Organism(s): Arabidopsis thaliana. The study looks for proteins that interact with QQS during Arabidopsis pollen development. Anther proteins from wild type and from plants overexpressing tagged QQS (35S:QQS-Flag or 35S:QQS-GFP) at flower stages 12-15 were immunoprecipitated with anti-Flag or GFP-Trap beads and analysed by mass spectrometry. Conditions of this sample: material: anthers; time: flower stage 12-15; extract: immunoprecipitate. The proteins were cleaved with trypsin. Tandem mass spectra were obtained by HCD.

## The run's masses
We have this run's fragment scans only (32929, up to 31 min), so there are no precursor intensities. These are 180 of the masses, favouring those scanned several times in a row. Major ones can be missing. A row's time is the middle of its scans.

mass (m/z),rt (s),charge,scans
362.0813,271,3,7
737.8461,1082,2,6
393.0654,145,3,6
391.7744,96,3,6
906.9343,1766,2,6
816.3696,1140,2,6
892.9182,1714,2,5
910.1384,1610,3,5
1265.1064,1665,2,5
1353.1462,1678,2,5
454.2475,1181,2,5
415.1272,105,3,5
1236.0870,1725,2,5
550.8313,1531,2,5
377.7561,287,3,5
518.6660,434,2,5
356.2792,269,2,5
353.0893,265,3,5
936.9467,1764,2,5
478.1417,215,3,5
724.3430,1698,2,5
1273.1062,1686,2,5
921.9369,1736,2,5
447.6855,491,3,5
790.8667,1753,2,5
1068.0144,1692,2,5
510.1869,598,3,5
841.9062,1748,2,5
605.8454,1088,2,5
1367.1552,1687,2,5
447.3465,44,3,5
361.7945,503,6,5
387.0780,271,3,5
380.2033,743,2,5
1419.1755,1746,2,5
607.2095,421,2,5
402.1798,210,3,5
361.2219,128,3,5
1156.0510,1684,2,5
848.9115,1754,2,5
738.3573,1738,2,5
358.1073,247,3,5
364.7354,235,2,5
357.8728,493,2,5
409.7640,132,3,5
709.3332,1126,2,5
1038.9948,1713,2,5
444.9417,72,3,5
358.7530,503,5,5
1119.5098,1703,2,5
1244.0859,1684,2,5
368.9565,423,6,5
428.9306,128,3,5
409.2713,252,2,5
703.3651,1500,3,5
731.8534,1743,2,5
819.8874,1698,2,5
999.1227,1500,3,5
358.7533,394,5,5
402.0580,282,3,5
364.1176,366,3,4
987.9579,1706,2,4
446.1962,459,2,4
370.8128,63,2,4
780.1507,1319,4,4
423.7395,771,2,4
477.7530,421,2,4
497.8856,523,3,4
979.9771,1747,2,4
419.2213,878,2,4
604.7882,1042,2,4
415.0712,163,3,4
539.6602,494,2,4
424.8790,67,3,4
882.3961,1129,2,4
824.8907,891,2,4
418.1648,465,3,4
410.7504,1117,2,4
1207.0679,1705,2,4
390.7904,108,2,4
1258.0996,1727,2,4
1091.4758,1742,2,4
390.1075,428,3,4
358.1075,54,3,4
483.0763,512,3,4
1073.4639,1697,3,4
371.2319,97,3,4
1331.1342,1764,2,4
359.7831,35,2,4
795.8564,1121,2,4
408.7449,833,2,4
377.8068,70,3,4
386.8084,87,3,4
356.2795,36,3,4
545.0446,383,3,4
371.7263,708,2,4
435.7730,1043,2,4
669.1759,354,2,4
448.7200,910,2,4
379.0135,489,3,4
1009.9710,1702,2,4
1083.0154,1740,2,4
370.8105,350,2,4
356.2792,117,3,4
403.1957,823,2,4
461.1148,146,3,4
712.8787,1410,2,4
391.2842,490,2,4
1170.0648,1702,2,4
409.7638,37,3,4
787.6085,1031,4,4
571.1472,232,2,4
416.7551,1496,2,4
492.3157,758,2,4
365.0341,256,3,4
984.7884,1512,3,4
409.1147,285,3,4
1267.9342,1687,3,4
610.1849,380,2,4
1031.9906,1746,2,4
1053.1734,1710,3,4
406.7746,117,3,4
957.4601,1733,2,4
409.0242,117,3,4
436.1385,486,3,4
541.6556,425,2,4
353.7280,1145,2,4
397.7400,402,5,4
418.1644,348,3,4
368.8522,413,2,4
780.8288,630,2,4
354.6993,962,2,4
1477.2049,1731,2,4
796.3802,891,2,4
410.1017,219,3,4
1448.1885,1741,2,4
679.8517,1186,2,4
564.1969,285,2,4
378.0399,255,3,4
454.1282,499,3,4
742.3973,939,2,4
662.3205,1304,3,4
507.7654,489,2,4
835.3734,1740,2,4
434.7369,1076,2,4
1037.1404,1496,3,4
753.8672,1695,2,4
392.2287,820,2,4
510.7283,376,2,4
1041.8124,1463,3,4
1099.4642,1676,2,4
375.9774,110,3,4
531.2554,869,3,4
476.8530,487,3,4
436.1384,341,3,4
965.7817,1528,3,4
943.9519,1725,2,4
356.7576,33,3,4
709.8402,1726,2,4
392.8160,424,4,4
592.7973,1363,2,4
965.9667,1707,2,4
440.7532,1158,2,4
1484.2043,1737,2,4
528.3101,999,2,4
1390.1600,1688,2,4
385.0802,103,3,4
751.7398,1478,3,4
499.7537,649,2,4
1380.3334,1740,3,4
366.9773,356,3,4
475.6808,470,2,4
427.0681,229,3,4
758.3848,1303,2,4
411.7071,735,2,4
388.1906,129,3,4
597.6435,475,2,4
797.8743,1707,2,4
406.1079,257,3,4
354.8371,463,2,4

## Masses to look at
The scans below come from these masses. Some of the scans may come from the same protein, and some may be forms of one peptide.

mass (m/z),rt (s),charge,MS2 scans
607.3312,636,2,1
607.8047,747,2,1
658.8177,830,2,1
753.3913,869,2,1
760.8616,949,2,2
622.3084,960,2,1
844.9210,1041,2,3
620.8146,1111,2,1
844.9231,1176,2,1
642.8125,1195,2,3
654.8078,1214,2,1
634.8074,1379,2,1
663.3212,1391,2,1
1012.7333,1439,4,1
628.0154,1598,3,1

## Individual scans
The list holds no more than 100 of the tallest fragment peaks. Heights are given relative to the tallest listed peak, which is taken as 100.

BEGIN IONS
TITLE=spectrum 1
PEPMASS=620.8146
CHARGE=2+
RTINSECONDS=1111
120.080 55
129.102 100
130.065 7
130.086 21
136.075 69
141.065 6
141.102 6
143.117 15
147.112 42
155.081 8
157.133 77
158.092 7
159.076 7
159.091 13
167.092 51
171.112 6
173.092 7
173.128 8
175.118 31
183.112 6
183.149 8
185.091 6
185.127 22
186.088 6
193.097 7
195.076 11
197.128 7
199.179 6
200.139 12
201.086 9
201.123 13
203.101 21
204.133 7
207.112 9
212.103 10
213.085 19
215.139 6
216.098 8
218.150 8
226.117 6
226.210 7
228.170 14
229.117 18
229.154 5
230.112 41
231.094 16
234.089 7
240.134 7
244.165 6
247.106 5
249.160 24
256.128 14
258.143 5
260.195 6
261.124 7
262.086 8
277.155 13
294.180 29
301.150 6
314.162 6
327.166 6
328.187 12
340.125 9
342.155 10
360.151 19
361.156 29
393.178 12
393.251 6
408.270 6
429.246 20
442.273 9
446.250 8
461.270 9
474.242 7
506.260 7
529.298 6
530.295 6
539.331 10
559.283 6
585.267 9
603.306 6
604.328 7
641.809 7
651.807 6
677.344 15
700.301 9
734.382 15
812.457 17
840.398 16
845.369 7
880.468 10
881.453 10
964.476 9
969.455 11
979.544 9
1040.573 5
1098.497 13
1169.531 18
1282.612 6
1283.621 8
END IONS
Assignment: SC[Propionamide]VLYTQLDK
Probability correct: 35%
Alternatives: none in contention
From: hypothetical protein (At5g48370, A0A7G2FJ24), if the peptide is right
Matched peaks: 147.112 -> y1, 604.328 -> y5, 880.468 -> y7, 979.544 -> y8, 262.086 -> b2, 361.156 -> b3, 474.242 -> b4, 129.102 -> y1-H2O, 130.086 -> y1-NH3, 234.089 -> a2, 136.075 -> imm Y

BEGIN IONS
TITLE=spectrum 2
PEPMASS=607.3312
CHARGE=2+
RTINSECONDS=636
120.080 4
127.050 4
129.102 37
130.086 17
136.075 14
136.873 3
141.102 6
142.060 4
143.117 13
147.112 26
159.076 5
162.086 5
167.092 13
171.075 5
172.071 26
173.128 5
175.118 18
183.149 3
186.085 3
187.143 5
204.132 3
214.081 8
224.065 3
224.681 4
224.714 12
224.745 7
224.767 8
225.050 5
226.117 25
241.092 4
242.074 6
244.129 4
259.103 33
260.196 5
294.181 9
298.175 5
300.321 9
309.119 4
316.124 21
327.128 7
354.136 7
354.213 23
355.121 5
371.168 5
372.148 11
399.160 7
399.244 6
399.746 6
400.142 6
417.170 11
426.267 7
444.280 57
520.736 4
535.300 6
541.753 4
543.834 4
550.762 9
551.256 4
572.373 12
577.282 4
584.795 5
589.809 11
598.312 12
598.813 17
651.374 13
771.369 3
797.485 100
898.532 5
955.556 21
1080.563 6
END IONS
Assignment: [Carbamidomethyl]-SNGTPQKPSLK
Probability correct: 90%
Alternatives: none in contention
From: Trifunctional UDP-glucose 4,6-dehydratase/UDP-4-keto-6-deoxy-D-glucose 3,5-epimerase/UDP-4-keto-L-rhamnose-reductase RHM1 (RHM1, Q9SYM5)
Matched peaks: 147.112 -> y1, 260.196 -> y2, 444.280 -> y4, 572.373 -> y5, 797.485 -> y7, 399.244 -> y7 2+, 898.532 -> y8, 955.556 -> y9, 535.300 -> y10 2+, 259.103 -> b2, 316.124 -> b3, 417.170 -> b4, 129.102 -> y1-H2O, 130.086 -> y1-NH3, 426.267 -> y4-H2O, 241.092 -> b2-H2O, 242.074 -> b2-NH3, 399.160 -> b4-H2O, 400.142 -> b4-NH3, 598.813 -> precursor-NH3 2+, 159.076 -> GT internal, 172.071 -> NG internal, 226.117 -> PQ internal, 298.175 -> PSL internal, 354.213 -> PQK internal, 399.746 -> y7 2+ isotope

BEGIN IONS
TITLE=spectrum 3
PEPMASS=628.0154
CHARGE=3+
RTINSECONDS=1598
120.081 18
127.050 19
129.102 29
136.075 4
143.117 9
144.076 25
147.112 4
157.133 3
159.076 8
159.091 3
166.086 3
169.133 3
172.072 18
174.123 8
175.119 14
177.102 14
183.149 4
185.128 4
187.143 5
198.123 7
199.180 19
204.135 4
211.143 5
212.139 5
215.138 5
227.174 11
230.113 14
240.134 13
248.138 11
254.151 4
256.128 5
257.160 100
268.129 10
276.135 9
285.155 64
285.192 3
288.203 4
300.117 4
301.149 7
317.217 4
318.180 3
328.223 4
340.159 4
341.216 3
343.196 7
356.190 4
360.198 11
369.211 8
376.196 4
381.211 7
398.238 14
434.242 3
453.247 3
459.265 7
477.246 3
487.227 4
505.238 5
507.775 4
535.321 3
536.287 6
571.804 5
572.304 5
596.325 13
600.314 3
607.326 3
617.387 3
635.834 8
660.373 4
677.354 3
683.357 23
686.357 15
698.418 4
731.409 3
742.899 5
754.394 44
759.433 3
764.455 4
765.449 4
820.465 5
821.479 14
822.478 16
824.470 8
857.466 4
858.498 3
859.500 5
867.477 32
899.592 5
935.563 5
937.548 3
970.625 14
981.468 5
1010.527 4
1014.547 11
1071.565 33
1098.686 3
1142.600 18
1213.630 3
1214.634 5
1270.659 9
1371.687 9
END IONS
Assignment: [Carbamidomethyl]-NILITGAAGFIASHVANR
Probability correct: 85%
Alternatives: none in contention
From: Trifunctional UDP-glucose 4,6-dehydratase/UDP-4-keto-6-deoxy-D-glucose 3,5-epimerase/UDP-4-keto-L-rhamnose-reductase RHM1 (RHM1, Q9SYM5) (or a close relative)
Matched peaks: 175.119 -> y1, 360.198 -> y3, 459.265 -> y4, 596.325 -> y5, 683.357 -> y6, 754.394 -> y7, 867.477 -> y8, 434.242 -> y8 2+, 1014.547 -> y9, 507.775 -> y9 2+, 1071.565 -> y10, 536.287 -> y10 2+, 1142.600 -> y11, 571.804 -> y11 2+, 1213.630 -> y12, 607.326 -> y12 2+, 1270.659 -> y13, 635.834 -> y13 2+, 686.357 -> y14 2+, 742.899 -> y15 2+, 172.072 -> b1, 285.155 -> b2, 398.238 -> b3, 677.354 -> y14-H2O 2+, 268.129 -> b2-NH3, 381.211 -> b3-NH3, 144.076 -> a1, 257.160 -> a2, 157.133 -> IA-CO internal, 159.076 -> TG internal, 185.128 -> IA internal, 187.143 -> IT-CO internal, 199.180 -> IL-CO internal, 215.138 -> IT internal, 227.174 -> IL internal, 230.113 -> TGA internal, 276.135 -> AGF internal, 301.149 -> TGAA internal, 318.180 -> GFI internal, 328.223 -> LIT internal, 343.196 -> ITGA internal, 120.081 -> imm F, 572.304 -> y11 2+ isotope, 1214.634 -> y12 isotope

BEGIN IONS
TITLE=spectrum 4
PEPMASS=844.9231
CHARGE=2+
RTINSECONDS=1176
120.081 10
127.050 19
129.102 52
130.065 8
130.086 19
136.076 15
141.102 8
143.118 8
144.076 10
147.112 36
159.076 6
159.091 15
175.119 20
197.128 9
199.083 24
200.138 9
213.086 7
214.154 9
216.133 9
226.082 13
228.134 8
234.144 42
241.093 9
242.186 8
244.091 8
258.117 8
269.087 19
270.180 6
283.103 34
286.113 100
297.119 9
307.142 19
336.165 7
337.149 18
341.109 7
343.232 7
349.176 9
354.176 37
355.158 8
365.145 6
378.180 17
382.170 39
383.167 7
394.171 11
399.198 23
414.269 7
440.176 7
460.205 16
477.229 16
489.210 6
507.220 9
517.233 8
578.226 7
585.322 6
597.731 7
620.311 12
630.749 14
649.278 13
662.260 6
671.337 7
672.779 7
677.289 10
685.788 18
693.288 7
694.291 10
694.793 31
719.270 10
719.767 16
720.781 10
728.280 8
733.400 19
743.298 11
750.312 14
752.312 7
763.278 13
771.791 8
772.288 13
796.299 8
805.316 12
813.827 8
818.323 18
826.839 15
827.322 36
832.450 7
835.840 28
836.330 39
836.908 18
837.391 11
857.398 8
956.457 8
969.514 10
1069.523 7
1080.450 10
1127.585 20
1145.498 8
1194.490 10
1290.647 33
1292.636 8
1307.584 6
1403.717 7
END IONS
Assignment: [Carbamidomethyl]-NNIYGTHVLLEAC[Carbamidomethyl]K
Probability correct: 70%
Alternatives: none in contention
From: Trifunctional UDP-glucose 4,6-dehydratase/UDP-4-keto-6-deoxy-D-glucose 3,5-epimerase/UDP-4-keto-L-rhamnose-reductase RHM1 (RHM1, Q9SYM5) (or a close relative), if the peptide is right
Matched peaks: 147.112 -> y1, 307.142 -> y2, 378.180 -> y3, 507.220 -> y4, 620.311 -> y5, 832.450 -> y7, 969.514 -> y8, 1127.585 -> y10, 1290.647 -> y11, 1403.717 -> y12, 286.113 -> b2, 399.198 -> b3, 956.457 -> b8, 129.102 -> y1-H2O, 130.086 -> y1-NH3, 489.210 -> y4-H2O, 269.087 -> b2-NH3, 382.170 -> b3-NH3, 144.076 -> a1, 258.117 -> a2, 136.076 -> imm Y

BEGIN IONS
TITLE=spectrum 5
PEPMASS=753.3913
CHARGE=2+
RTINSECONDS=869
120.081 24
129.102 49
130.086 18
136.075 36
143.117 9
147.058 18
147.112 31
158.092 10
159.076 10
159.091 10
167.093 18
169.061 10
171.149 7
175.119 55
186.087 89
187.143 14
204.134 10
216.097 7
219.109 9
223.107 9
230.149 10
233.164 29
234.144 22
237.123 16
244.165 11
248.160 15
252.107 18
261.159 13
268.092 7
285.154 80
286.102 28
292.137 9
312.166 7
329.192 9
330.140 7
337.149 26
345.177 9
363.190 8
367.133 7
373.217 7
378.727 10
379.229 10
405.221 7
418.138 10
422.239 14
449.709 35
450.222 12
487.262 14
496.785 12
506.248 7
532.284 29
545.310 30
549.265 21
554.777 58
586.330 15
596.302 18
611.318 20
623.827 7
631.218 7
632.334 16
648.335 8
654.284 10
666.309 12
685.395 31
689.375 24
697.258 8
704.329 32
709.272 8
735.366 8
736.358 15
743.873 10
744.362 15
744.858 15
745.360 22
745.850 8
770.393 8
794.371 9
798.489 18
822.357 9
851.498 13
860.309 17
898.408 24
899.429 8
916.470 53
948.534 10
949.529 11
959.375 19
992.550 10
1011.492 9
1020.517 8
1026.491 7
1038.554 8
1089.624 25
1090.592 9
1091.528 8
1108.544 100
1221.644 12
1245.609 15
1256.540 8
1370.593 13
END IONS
Assignment: GQVLPIH[Carbamidomethyl]GDGSNVR
Probability correct: 65%
Alternatives: GQVLPIHGD[Carbamidomethyl]GSNVR (prob. 10%)
From: Trifunctional UDP-glucose 4,6-dehydratase/UDP-4-keto-6-deoxy-D-glucose 3,5-epimerase/UDP-4-keto-L-rhamnose-reductase RHM1 (RHM1, Q9SYM5), if the peptide is right
Matched peaks (top candidate): 175.119 -> y1, 532.284 -> y5, 704.329 -> y7, 898.408 -> y8, 449.709 -> y8 2+, 1011.492 -> y9, 506.248 -> y9 2+, 1108.544 -> y10, 554.777 -> y10 2+, 611.318 -> y11 2+, 186.087 -> b2, 285.154 -> b3, 1091.528 -> y10-NH3, 169.061 -> b2-NH3, 158.092 -> a2, 367.133 -> H[Carbamidomethyl]GD internal, 405.221 -> PIH[Carbamidomethyl] internal

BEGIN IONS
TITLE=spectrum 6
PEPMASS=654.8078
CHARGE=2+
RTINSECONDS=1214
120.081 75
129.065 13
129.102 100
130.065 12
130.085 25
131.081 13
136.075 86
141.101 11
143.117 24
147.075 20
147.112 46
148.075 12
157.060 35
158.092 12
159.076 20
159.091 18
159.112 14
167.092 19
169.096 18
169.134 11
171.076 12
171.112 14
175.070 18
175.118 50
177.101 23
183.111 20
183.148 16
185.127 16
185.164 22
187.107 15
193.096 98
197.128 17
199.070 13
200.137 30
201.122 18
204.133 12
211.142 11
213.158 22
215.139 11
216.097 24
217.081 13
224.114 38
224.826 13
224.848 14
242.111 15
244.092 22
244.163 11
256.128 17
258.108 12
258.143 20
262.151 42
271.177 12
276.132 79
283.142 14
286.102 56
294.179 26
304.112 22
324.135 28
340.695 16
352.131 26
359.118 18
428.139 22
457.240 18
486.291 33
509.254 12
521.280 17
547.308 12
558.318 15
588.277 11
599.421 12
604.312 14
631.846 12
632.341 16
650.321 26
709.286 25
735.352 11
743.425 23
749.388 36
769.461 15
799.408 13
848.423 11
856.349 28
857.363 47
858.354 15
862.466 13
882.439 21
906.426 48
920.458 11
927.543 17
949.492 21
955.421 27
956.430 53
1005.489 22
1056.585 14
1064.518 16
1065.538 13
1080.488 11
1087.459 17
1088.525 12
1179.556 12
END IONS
Assignment: SSEVSNTFYFK
Probability correct: 99%
Alternatives: none in contention
From: hypothetical protein (At5g48370, A0A7G2FJ24)
Matched peaks: 147.112 -> y1, 294.179 -> y2, 457.240 -> y3, 604.312 -> y4, 906.426 -> y7, 1005.489 -> y8, 175.070 -> b2, 304.112 -> b3, 129.102 -> y1-H2O, 130.085 -> y1-NH3, 157.060 -> b2-H2O, 286.102 -> b3-H2O, 147.075 -> a2, 120.081 -> imm F, 136.075 -> imm Y

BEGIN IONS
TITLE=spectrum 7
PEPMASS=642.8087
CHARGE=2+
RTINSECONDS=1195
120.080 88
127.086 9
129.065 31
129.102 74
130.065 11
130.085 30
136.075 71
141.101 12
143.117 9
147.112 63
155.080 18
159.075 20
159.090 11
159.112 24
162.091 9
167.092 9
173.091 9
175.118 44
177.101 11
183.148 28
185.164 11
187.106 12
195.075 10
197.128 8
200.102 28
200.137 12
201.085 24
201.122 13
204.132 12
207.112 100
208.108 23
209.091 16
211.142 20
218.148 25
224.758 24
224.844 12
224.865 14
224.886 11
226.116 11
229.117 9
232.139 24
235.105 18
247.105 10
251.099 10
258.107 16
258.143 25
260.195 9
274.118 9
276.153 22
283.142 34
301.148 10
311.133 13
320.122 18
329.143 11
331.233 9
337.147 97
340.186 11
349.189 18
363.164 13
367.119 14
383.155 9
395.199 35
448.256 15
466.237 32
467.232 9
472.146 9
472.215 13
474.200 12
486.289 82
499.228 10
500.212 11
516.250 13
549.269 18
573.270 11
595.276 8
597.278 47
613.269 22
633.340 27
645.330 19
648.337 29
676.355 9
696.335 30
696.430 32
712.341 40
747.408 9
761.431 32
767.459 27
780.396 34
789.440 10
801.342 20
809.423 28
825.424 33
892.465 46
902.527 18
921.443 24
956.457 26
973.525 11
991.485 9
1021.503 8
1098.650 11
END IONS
Assignment: AGAEMLVM[Oxidation]AYGR
Probability correct: 90%
Alternatives: AGAEM[Oxidation]LVMAYGR (prob. 10%)
From: Trifunctional UDP-glucose 4,6-dehydratase/UDP-4-keto-6-deoxy-D-glucose 3,5-epimerase/UDP-4-keto-L-rhamnose-reductase RHM1 (RHM1, Q9SYM5) (or a close relative)
Matched peaks (top candidate): 175.118 -> y1, 232.139 -> y2, 395.199 -> y3, 466.237 -> y4, 613.269 -> y5, 712.341 -> y6, 825.424 -> y7, 956.457 -> y8, 129.065 -> b2, 200.102 -> b3, 329.143 -> b4, 573.270 -> b6, 892.465 -> y8-CH4SO, 1021.503 -> y9-CH4SO, 311.133 -> b4-H2O, 301.148 -> a4, 136.075 -> imm Y

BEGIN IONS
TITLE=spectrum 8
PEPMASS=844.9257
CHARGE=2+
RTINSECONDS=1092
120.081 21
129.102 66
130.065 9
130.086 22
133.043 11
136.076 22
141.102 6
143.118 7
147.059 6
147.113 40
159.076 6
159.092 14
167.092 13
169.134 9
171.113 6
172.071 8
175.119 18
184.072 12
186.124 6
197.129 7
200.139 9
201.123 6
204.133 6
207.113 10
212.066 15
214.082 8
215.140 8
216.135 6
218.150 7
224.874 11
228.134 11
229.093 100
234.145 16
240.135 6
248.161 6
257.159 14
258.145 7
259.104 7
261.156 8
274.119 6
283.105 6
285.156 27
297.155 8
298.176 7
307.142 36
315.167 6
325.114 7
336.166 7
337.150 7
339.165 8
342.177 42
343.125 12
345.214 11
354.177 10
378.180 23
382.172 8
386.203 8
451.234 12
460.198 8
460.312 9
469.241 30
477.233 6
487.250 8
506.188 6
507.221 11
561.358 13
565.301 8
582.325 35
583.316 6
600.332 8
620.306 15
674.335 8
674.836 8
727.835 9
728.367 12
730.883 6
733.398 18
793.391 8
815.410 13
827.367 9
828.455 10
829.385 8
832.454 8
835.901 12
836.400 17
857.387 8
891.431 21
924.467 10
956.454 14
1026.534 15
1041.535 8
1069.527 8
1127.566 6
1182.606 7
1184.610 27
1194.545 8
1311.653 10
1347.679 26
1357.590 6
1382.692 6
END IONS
Assignment: NNIYGTH[Carbamidomethyl]VLLEAC[Carbamidomethyl]K
Probability correct: 90%
Alternatives: none in contention
From: Trifunctional UDP-glucose 4,6-dehydratase/UDP-4-keto-6-deoxy-D-glucose 3,5-epimerase/UDP-4-keto-L-rhamnose-reductase RHM1 (RHM1, Q9SYM5) (or a close relative)
Matched peaks: 147.113 -> y1, 307.142 -> y2, 378.180 -> y3, 507.221 -> y4, 620.306 -> y5, 733.398 -> y6, 832.454 -> y7, 1026.534 -> y8, 1127.566 -> y9, 1184.610 -> y10, 1347.679 -> y11, 674.335 -> y11 2+, 730.883 -> y12 2+, 229.093 -> b2, 342.177 -> b3, 857.387 -> b7, 956.454 -> b8, 1069.527 -> b9, 1182.606 -> b10, 1311.653 -> b11, 1382.692 -> b12, 129.102 -> y1-H2O, 130.086 -> y1-NH3, 212.066 -> b2-NH3, 836.400 -> precursor-NH3 2+, 133.043 -> imm C(cam), 136.076 -> imm Y, 674.836 -> y11 2+ isotope

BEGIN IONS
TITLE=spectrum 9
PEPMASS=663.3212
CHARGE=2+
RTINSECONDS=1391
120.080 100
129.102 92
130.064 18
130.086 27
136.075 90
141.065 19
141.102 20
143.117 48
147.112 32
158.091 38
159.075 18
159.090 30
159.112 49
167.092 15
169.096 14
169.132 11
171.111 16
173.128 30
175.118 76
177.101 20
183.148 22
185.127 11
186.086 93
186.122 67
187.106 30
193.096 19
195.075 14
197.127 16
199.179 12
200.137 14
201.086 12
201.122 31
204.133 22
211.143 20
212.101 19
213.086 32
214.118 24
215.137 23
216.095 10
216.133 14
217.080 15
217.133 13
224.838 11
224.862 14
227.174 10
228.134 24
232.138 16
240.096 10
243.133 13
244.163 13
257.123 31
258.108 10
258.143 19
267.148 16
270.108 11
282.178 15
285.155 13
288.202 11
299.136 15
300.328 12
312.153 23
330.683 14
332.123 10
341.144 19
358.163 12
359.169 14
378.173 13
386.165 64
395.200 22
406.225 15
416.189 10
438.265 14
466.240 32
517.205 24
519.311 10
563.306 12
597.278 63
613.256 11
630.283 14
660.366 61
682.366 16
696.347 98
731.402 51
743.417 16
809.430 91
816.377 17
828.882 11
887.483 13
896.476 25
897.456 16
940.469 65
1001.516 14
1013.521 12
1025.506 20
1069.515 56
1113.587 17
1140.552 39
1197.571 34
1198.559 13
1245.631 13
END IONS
Against scan 7, the neutral mass is about 41.02 Da heavier. The peaks in common include scan 7's y1, y2, y3 and y4.
Assignment: [Carbamidomethyl]-AGAEMLVMAYGR
Probability correct: 90%
Alternatives: none in contention
From: Trifunctional UDP-glucose 4,6-dehydratase/UDP-4-keto-6-deoxy-D-glucose 3,5-epimerase/UDP-4-keto-L-rhamnose-reductase RHM1 (RHM1, Q9SYM5) (or a close relative)
Matched peaks: 175.118 -> y1, 232.138 -> y2, 395.200 -> y3, 466.240 -> y4, 597.278 -> y5, 696.347 -> y6, 809.430 -> y7, 940.469 -> y8, 1069.515 -> y9, 1140.552 -> y10, 1197.571 -> y11, 186.086 -> b2, 257.123 -> b3, 386.165 -> b4, 517.205 -> b5, 630.283 -> b6, 378.173 -> y3-NH3, 158.091 -> a2, 240.096 -> GAE-H2O internal, 258.108 -> GAE internal, 332.123 -> AEM internal, 136.075 -> imm Y

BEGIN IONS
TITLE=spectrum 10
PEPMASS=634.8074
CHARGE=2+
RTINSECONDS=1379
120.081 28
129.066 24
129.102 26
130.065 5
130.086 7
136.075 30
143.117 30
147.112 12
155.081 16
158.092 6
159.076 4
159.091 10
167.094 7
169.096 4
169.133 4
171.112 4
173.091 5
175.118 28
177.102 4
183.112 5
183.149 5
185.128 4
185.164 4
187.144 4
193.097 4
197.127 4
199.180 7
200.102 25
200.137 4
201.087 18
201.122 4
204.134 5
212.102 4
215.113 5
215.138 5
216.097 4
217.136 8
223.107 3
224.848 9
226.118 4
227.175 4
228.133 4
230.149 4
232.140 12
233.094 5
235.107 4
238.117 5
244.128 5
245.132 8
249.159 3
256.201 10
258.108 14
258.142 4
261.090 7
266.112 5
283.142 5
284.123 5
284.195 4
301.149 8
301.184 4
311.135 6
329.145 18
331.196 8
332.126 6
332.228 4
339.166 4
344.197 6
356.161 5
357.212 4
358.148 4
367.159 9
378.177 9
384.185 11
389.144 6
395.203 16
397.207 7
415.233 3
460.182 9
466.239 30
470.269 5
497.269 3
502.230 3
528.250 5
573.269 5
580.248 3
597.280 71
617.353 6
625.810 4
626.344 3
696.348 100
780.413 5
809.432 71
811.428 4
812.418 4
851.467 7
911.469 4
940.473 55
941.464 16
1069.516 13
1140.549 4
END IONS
Relative to scan 9, the neutral mass is about 57.03 Da lighter. Recurring here: scan 9's y3, y4, y5, y6, y7, y8, y9 and y10. Moved by the same mass: that scan's b4 to 329.145, b5 to 460.182, b6 to 573.269.
Assignment: AGAEMLVMAYGR
Probability correct: 99%
Alternatives: none in contention
From: Trifunctional UDP-glucose 4,6-dehydratase/UDP-4-keto-6-deoxy-D-glucose 3,5-epimerase/UDP-4-keto-L-rhamnose-reductase RHM1 (RHM1, Q9SYM5) (or a close relative)
Matched peaks: 175.118 -> y1, 232.140 -> y2, 395.203 -> y3, 466.239 -> y4, 597.280 -> y5, 696.348 -> y6, 809.432 -> y7, 940.473 -> y8, 1069.516 -> y9, 1140.549 -> y10, 129.066 -> b2, 200.102 -> b3, 329.145 -> b4, 460.182 -> b5, 573.269 -> b6, 158.092 -> y1-NH3, 215.113 -> y2-NH3, 378.177 -> y3-NH3, 580.248 -> y5-NH3, 311.135 -> b4-H2O, 301.149 -> a4, 173.091 -> AE-CO internal, 201.087 -> AE internal, 217.136 -> ML-CO internal, 233.094 -> EM-CO internal, 235.107 -> AY internal, 245.132 -> ML internal, 258.108 -> GAE internal, 261.090 -> EM internal, 332.126 -> AEM internal, 344.197 -> MLV internal, 136.075 -> imm Y

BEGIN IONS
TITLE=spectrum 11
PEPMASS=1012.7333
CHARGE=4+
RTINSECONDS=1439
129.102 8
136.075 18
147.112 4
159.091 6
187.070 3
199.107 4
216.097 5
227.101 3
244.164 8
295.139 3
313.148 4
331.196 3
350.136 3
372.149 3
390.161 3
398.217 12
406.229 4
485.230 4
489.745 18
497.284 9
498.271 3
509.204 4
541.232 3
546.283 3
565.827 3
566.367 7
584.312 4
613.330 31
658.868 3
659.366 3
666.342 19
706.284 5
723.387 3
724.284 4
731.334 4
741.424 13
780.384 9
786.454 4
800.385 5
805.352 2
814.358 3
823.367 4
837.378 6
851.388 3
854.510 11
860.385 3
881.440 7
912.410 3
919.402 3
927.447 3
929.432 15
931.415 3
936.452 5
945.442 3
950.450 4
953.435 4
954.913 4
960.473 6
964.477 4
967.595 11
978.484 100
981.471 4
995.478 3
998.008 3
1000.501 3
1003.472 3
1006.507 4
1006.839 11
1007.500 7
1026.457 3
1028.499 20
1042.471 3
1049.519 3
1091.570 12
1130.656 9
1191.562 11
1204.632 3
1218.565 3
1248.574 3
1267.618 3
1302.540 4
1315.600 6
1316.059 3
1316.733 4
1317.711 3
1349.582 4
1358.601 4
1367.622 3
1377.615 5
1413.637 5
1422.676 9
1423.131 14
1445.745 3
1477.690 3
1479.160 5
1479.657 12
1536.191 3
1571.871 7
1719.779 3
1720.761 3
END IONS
Assignment: FIHVSTDEVYGETDEDALVGNHEASQLLPTNPYSATK
Probability correct: 99%
Alternatives: none in contention
From: Trifunctional UDP-glucose 4,6-dehydratase/UDP-4-keto-6-deoxy-D-glucose 3,5-epimerase/UDP-4-keto-L-rhamnose-reductase RHM1 (RHM1, Q9SYM5)
Matched peaks: 147.112 -> y1, 406.229 -> y4, 666.342 -> y6, 780.384 -> y7, 881.440 -> y8, 978.484 -> y9, 489.745 -> y9 2+, 1091.570 -> y10, 546.283 -> y10 2+, 1204.632 -> y11, 964.477 -> y18 2+, 398.217 -> b3, 497.284 -> b4, 584.312 -> b5, 800.385 -> b7, 929.432 -> b8, 1028.499 -> b9, 1191.562 -> b10, 1248.574 -> b11, 1377.615 -> b12, 919.402 -> b16 2+, 954.913 -> b17 2+, 1358.601 -> b25 2+, 1479.160 -> b27 2+, 129.102 -> y1-H2O, 960.473 -> y9-H2O, 927.447 -> y17-NH3 2+, 1349.582 -> b25-H2O 2+, 1413.637 -> b26-H2O 2+, 1000.501 -> a9, 187.070 -> GE internal, 199.107 -> PT internal, 216.097 -> SQ internal, 295.139 -> PTN-H2O internal, 313.148 -> PTN internal, 350.136 -> YGE internal, 136.075 -> imm Y, 1479.657 -> b27 2+ isotope

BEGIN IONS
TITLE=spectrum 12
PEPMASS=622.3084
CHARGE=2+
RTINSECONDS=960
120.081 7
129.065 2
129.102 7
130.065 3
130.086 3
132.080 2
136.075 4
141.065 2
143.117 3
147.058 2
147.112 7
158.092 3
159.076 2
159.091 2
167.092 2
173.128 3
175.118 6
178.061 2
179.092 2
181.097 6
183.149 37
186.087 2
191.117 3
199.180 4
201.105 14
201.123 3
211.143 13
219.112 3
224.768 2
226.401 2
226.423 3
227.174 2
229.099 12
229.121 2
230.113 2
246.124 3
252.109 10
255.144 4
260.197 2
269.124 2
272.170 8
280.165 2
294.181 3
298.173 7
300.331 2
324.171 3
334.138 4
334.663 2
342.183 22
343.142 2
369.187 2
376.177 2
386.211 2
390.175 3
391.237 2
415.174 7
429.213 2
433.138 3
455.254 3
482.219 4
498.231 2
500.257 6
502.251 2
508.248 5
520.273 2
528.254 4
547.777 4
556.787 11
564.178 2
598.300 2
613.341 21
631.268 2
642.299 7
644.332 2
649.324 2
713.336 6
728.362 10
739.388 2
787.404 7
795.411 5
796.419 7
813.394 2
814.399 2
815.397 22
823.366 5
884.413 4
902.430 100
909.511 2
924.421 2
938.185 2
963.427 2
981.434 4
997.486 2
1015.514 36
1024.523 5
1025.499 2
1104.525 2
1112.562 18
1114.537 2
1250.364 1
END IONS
Assignment: MPISSDLNNPR
Probability correct: 99%
Alternatives: none in contention
From: Trifunctional UDP-glucose 4,6-dehydratase/UDP-4-keto-6-deoxy-D-glucose 3,5-epimerase/UDP-4-keto-L-rhamnose-reductase RHM1 (RHM1, Q9SYM5) (or a close relative)
Matched peaks: 175.118 -> y1, 272.170 -> y2, 386.211 -> y3, 500.257 -> y4, 613.341 -> y5, 728.362 -> y6, 815.397 -> y7, 902.430 -> y8, 1015.514 -> y9, 1112.562 -> y10, 556.787 -> y10 2+, 229.099 -> b2, 342.183 -> b3, 429.213 -> b4, 631.268 -> b6, 158.092 -> y1-NH3, 255.144 -> y2-NH3, 369.187 -> y3-NH3, 884.413 -> y8-H2O, 547.777 -> y10-H2O 2+, 324.171 -> b3-H2O, 498.231 -> b5-H2O, 201.105 -> a2, 173.128 -> IS-CO internal, 183.149 -> PI-CO internal, 201.123 -> IS internal, 211.143 -> PI internal, 280.165 -> PIS-H2O internal, 298.173 -> PIS internal

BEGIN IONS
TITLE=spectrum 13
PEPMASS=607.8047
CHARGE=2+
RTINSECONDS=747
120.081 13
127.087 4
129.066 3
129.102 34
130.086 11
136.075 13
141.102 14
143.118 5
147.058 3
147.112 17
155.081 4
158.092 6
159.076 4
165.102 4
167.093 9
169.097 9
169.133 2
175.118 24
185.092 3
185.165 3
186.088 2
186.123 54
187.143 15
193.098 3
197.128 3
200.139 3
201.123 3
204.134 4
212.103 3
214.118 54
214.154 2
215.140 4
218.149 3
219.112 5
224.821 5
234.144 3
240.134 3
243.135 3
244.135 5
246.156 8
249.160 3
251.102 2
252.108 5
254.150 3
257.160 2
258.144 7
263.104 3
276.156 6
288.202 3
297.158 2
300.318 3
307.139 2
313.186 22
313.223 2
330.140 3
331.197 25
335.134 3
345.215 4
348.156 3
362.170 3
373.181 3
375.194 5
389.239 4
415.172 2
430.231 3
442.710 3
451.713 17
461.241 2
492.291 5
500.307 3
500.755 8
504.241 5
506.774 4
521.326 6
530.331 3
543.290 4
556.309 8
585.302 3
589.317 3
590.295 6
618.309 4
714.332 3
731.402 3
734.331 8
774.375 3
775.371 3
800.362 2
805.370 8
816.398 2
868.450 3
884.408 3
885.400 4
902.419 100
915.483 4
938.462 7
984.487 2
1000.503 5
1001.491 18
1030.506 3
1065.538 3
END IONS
Assignment: NVVPATEEEAR
Probability correct: 99%
Alternatives: none in contention
From: hypothetical protein (At5g48370, A0A7G2FJ24)
Matched peaks: 175.118 -> y1, 246.156 -> y2, 375.194 -> y3, 504.241 -> y4, 734.331 -> y6, 805.370 -> y7, 902.419 -> y8, 451.713 -> y8 2+, 1001.491 -> y9, 214.118 -> b2, 313.186 -> b3, 158.092 -> y1-NH3, 884.408 -> y8-H2O, 885.400 -> y8-NH3, 442.710 -> y8-H2O 2+, 186.123 -> a2, 141.102 -> PA-CO internal, 169.097 -> PA internal, 169.133 -> VP-CO internal, 197.128 -> VP internal

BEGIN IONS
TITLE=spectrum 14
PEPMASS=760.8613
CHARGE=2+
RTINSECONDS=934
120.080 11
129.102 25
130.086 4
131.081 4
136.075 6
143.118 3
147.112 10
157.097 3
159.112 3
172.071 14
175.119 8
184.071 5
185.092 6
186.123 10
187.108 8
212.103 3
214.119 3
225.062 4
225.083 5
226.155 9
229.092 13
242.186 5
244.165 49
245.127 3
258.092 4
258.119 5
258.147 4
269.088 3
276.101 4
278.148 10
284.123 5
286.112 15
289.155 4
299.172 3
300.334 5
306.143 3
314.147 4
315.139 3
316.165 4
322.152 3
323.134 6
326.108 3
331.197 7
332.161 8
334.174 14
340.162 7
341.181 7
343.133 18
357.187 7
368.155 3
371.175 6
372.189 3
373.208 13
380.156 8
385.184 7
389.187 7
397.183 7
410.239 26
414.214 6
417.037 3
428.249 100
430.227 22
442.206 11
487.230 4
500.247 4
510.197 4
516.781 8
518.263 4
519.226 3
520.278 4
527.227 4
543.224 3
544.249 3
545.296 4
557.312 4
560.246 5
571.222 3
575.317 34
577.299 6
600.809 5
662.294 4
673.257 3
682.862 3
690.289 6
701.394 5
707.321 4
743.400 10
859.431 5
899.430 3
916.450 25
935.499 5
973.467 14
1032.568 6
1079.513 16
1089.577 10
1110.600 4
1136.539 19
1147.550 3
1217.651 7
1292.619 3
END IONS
Assignment: [Carbamidomethyl]-GNNVYGPNQFPEK
Probability correct: 65%
Alternatives: none in contention
From: Trifunctional UDP-glucose 4,6-dehydratase/UDP-4-keto-6-deoxy-D-glucose 3,5-epimerase/UDP-4-keto-L-rhamnose-reductase RHM1 (RHM1, Q9SYM5) (or a close relative), if the peptide is right
Matched peaks: 147.112 -> y1, 373.208 -> y3, 520.278 -> y4, 859.431 -> y7, 430.227 -> y7 2+, 916.450 -> y8, 1079.513 -> y9, 1292.619 -> y11, 229.092 -> b2, 343.133 -> b3, 442.206 -> b4, 662.294 -> b6, 129.102 -> y1-H2O, 130.086 -> y1-NH3, 258.147 -> y2-H2O, 899.430 -> y8-NH3, 326.108 -> b3-NH3, 315.139 -> a3, 340.162 -> PNQ internal, 397.183 -> GPNQ internal, 487.230 -> PNQF internal, 120.080 -> imm F, 136.075 -> imm Y

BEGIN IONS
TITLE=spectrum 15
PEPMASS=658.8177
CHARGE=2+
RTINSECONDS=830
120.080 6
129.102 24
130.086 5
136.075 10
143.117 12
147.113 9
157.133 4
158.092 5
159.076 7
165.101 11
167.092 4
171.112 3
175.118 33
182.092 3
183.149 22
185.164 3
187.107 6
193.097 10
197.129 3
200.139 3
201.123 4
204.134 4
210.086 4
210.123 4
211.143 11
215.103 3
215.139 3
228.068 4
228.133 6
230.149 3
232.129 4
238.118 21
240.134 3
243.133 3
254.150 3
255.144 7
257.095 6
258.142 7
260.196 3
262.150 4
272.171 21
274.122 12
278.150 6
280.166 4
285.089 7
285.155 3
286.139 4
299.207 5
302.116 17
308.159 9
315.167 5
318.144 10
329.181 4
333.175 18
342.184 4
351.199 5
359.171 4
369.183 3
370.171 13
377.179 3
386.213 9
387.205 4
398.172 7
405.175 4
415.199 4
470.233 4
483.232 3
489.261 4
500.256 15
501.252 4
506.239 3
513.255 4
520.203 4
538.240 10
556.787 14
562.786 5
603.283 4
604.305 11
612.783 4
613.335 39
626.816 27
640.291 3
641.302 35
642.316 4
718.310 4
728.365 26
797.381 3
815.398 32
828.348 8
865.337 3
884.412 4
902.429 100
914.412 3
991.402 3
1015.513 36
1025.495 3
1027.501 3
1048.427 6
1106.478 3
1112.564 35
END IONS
Compared with scan 12, this peptide measures about 73.02 Da heavier. Recurring here: that scan's y4, y5, y6, y7, y8, y9, y10 and y10 2+. Shifted by that mass: that scan's b2 to 302.116, b3 to 415.199.
Assignment: [Carbamidomethyl]-M[Oxidation]PISSDLNNPR
Probability correct: 90%
Alternatives: none in contention
From: Trifunctional UDP-glucose 4,6-dehydratase/UDP-4-keto-6-deoxy-D-glucose 3,5-epimerase/UDP-4-keto-L-rhamnose-reductase RHM1 (RHM1, Q9SYM5) (or a close relative)
Matched peaks: 175.118 -> y1, 272.171 -> y2, 386.213 -> y3, 500.256 -> y4, 613.335 -> y5, 728.365 -> y6, 815.398 -> y7, 902.429 -> y8, 1015.513 -> y9, 1112.564 -> y10, 556.787 -> y10 2+, 302.116 -> b2, 415.199 -> b3, 158.092 -> y1-NH3, 255.144 -> y2-NH3, 369.183 -> y3-NH3, 483.232 -> y4-NH3, 797.381 -> y7-H2O, 884.412 -> y8-H2O, 238.118 -> b2-CH4SO, 351.199 -> b3-CH4SO, 640.291 -> b6-CH4SO, 274.122 -> a2, 387.205 -> a3, 626.816 -> precursor-CH4SO 2+, 183.149 -> PI-CO internal, 200.139 -> LN-CO internal, 201.123 -> IS internal, 211.143 -> PI internal, 228.133 -> LN internal

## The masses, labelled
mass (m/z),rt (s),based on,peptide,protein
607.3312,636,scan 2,[Carbamidomethyl]-SNGTPQKPSLK,RHM1
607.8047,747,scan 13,NVVPATEEEAR,hypothetical protein (A0A7G2FJ24)
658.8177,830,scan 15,[Carbamidomethyl]-M[Oxidation]PISSDLNNPR,RHM1 (or a close relative)
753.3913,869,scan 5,GQVLPIH[Carbamidomethyl]GDGSNVR (uncertain),"RHM1, if the peptide is right"
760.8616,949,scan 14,[Carbamidomethyl]-GNNVYGPNQFPEK (uncertain),"RHM1 (or a close relative), if the peptide is right"
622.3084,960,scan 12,MPISSDLNNPR,RHM1 (or a close relative)
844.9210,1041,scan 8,NNIYGTH[Carbamidomethyl]VLLEAC[Carbamidomethyl]K,RHM1 (or a close relative)
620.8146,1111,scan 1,SC[Propionamide]VLYTQLDK (only a guess),"hypothetical protein (A0A7G2FJ24), if the peptide is right"
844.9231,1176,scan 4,[Carbamidomethyl]-NNIYGTHVLLEAC[Carbamidomethyl]K (uncertain),"RHM1 (or a close relative), if the peptide is right"
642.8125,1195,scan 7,AGAEMLVM[Oxidation]AYGR (site uncertain),RHM1 (or a close relative)
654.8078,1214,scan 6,SSEVSNTFYFK,hypothetical protein (A0A7G2FJ24)
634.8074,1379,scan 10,AGAEMLVMAYGR,RHM1 (or a close relative)
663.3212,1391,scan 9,[Carbamidomethyl]-AGAEMLVMAYGR,RHM1 (or a close relative)
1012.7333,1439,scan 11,FIHVSTDEVYGETDEDALVGNHEASQLLPTNPYSATK,RHM1
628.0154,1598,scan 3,[Carbamidomethyl]-NILITGAAGFIASHVANR,RHM1 (or a close relative)

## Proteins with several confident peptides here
- Scans 2, 3, 7, 8, 9, 10, 11, 12 and 15: 6 peptides of Trifunctional UDP-glucose 4,6-dehydratase/UDP-4-keto-6-deoxy-D-glucose 3,5-epimerase/UDP-4-keto-L-rhamnose-reductase RHM1 (RHM1, Q9SYM5). These scans cover residues 8-25, 106-119, 127-175, 376-386 and 540-550 of its 669 residues. 4 of the peptides could also come from a close relative. Scans 4, 5 and 14 may belong here too.
- Scans 6 and 13: 2 peptides of hypothetical protein (At5g48370, A0A7G2FJ24). These scans cover residues 376-386 and 404-414 of its 438 residues. Scan 1 may belong here too.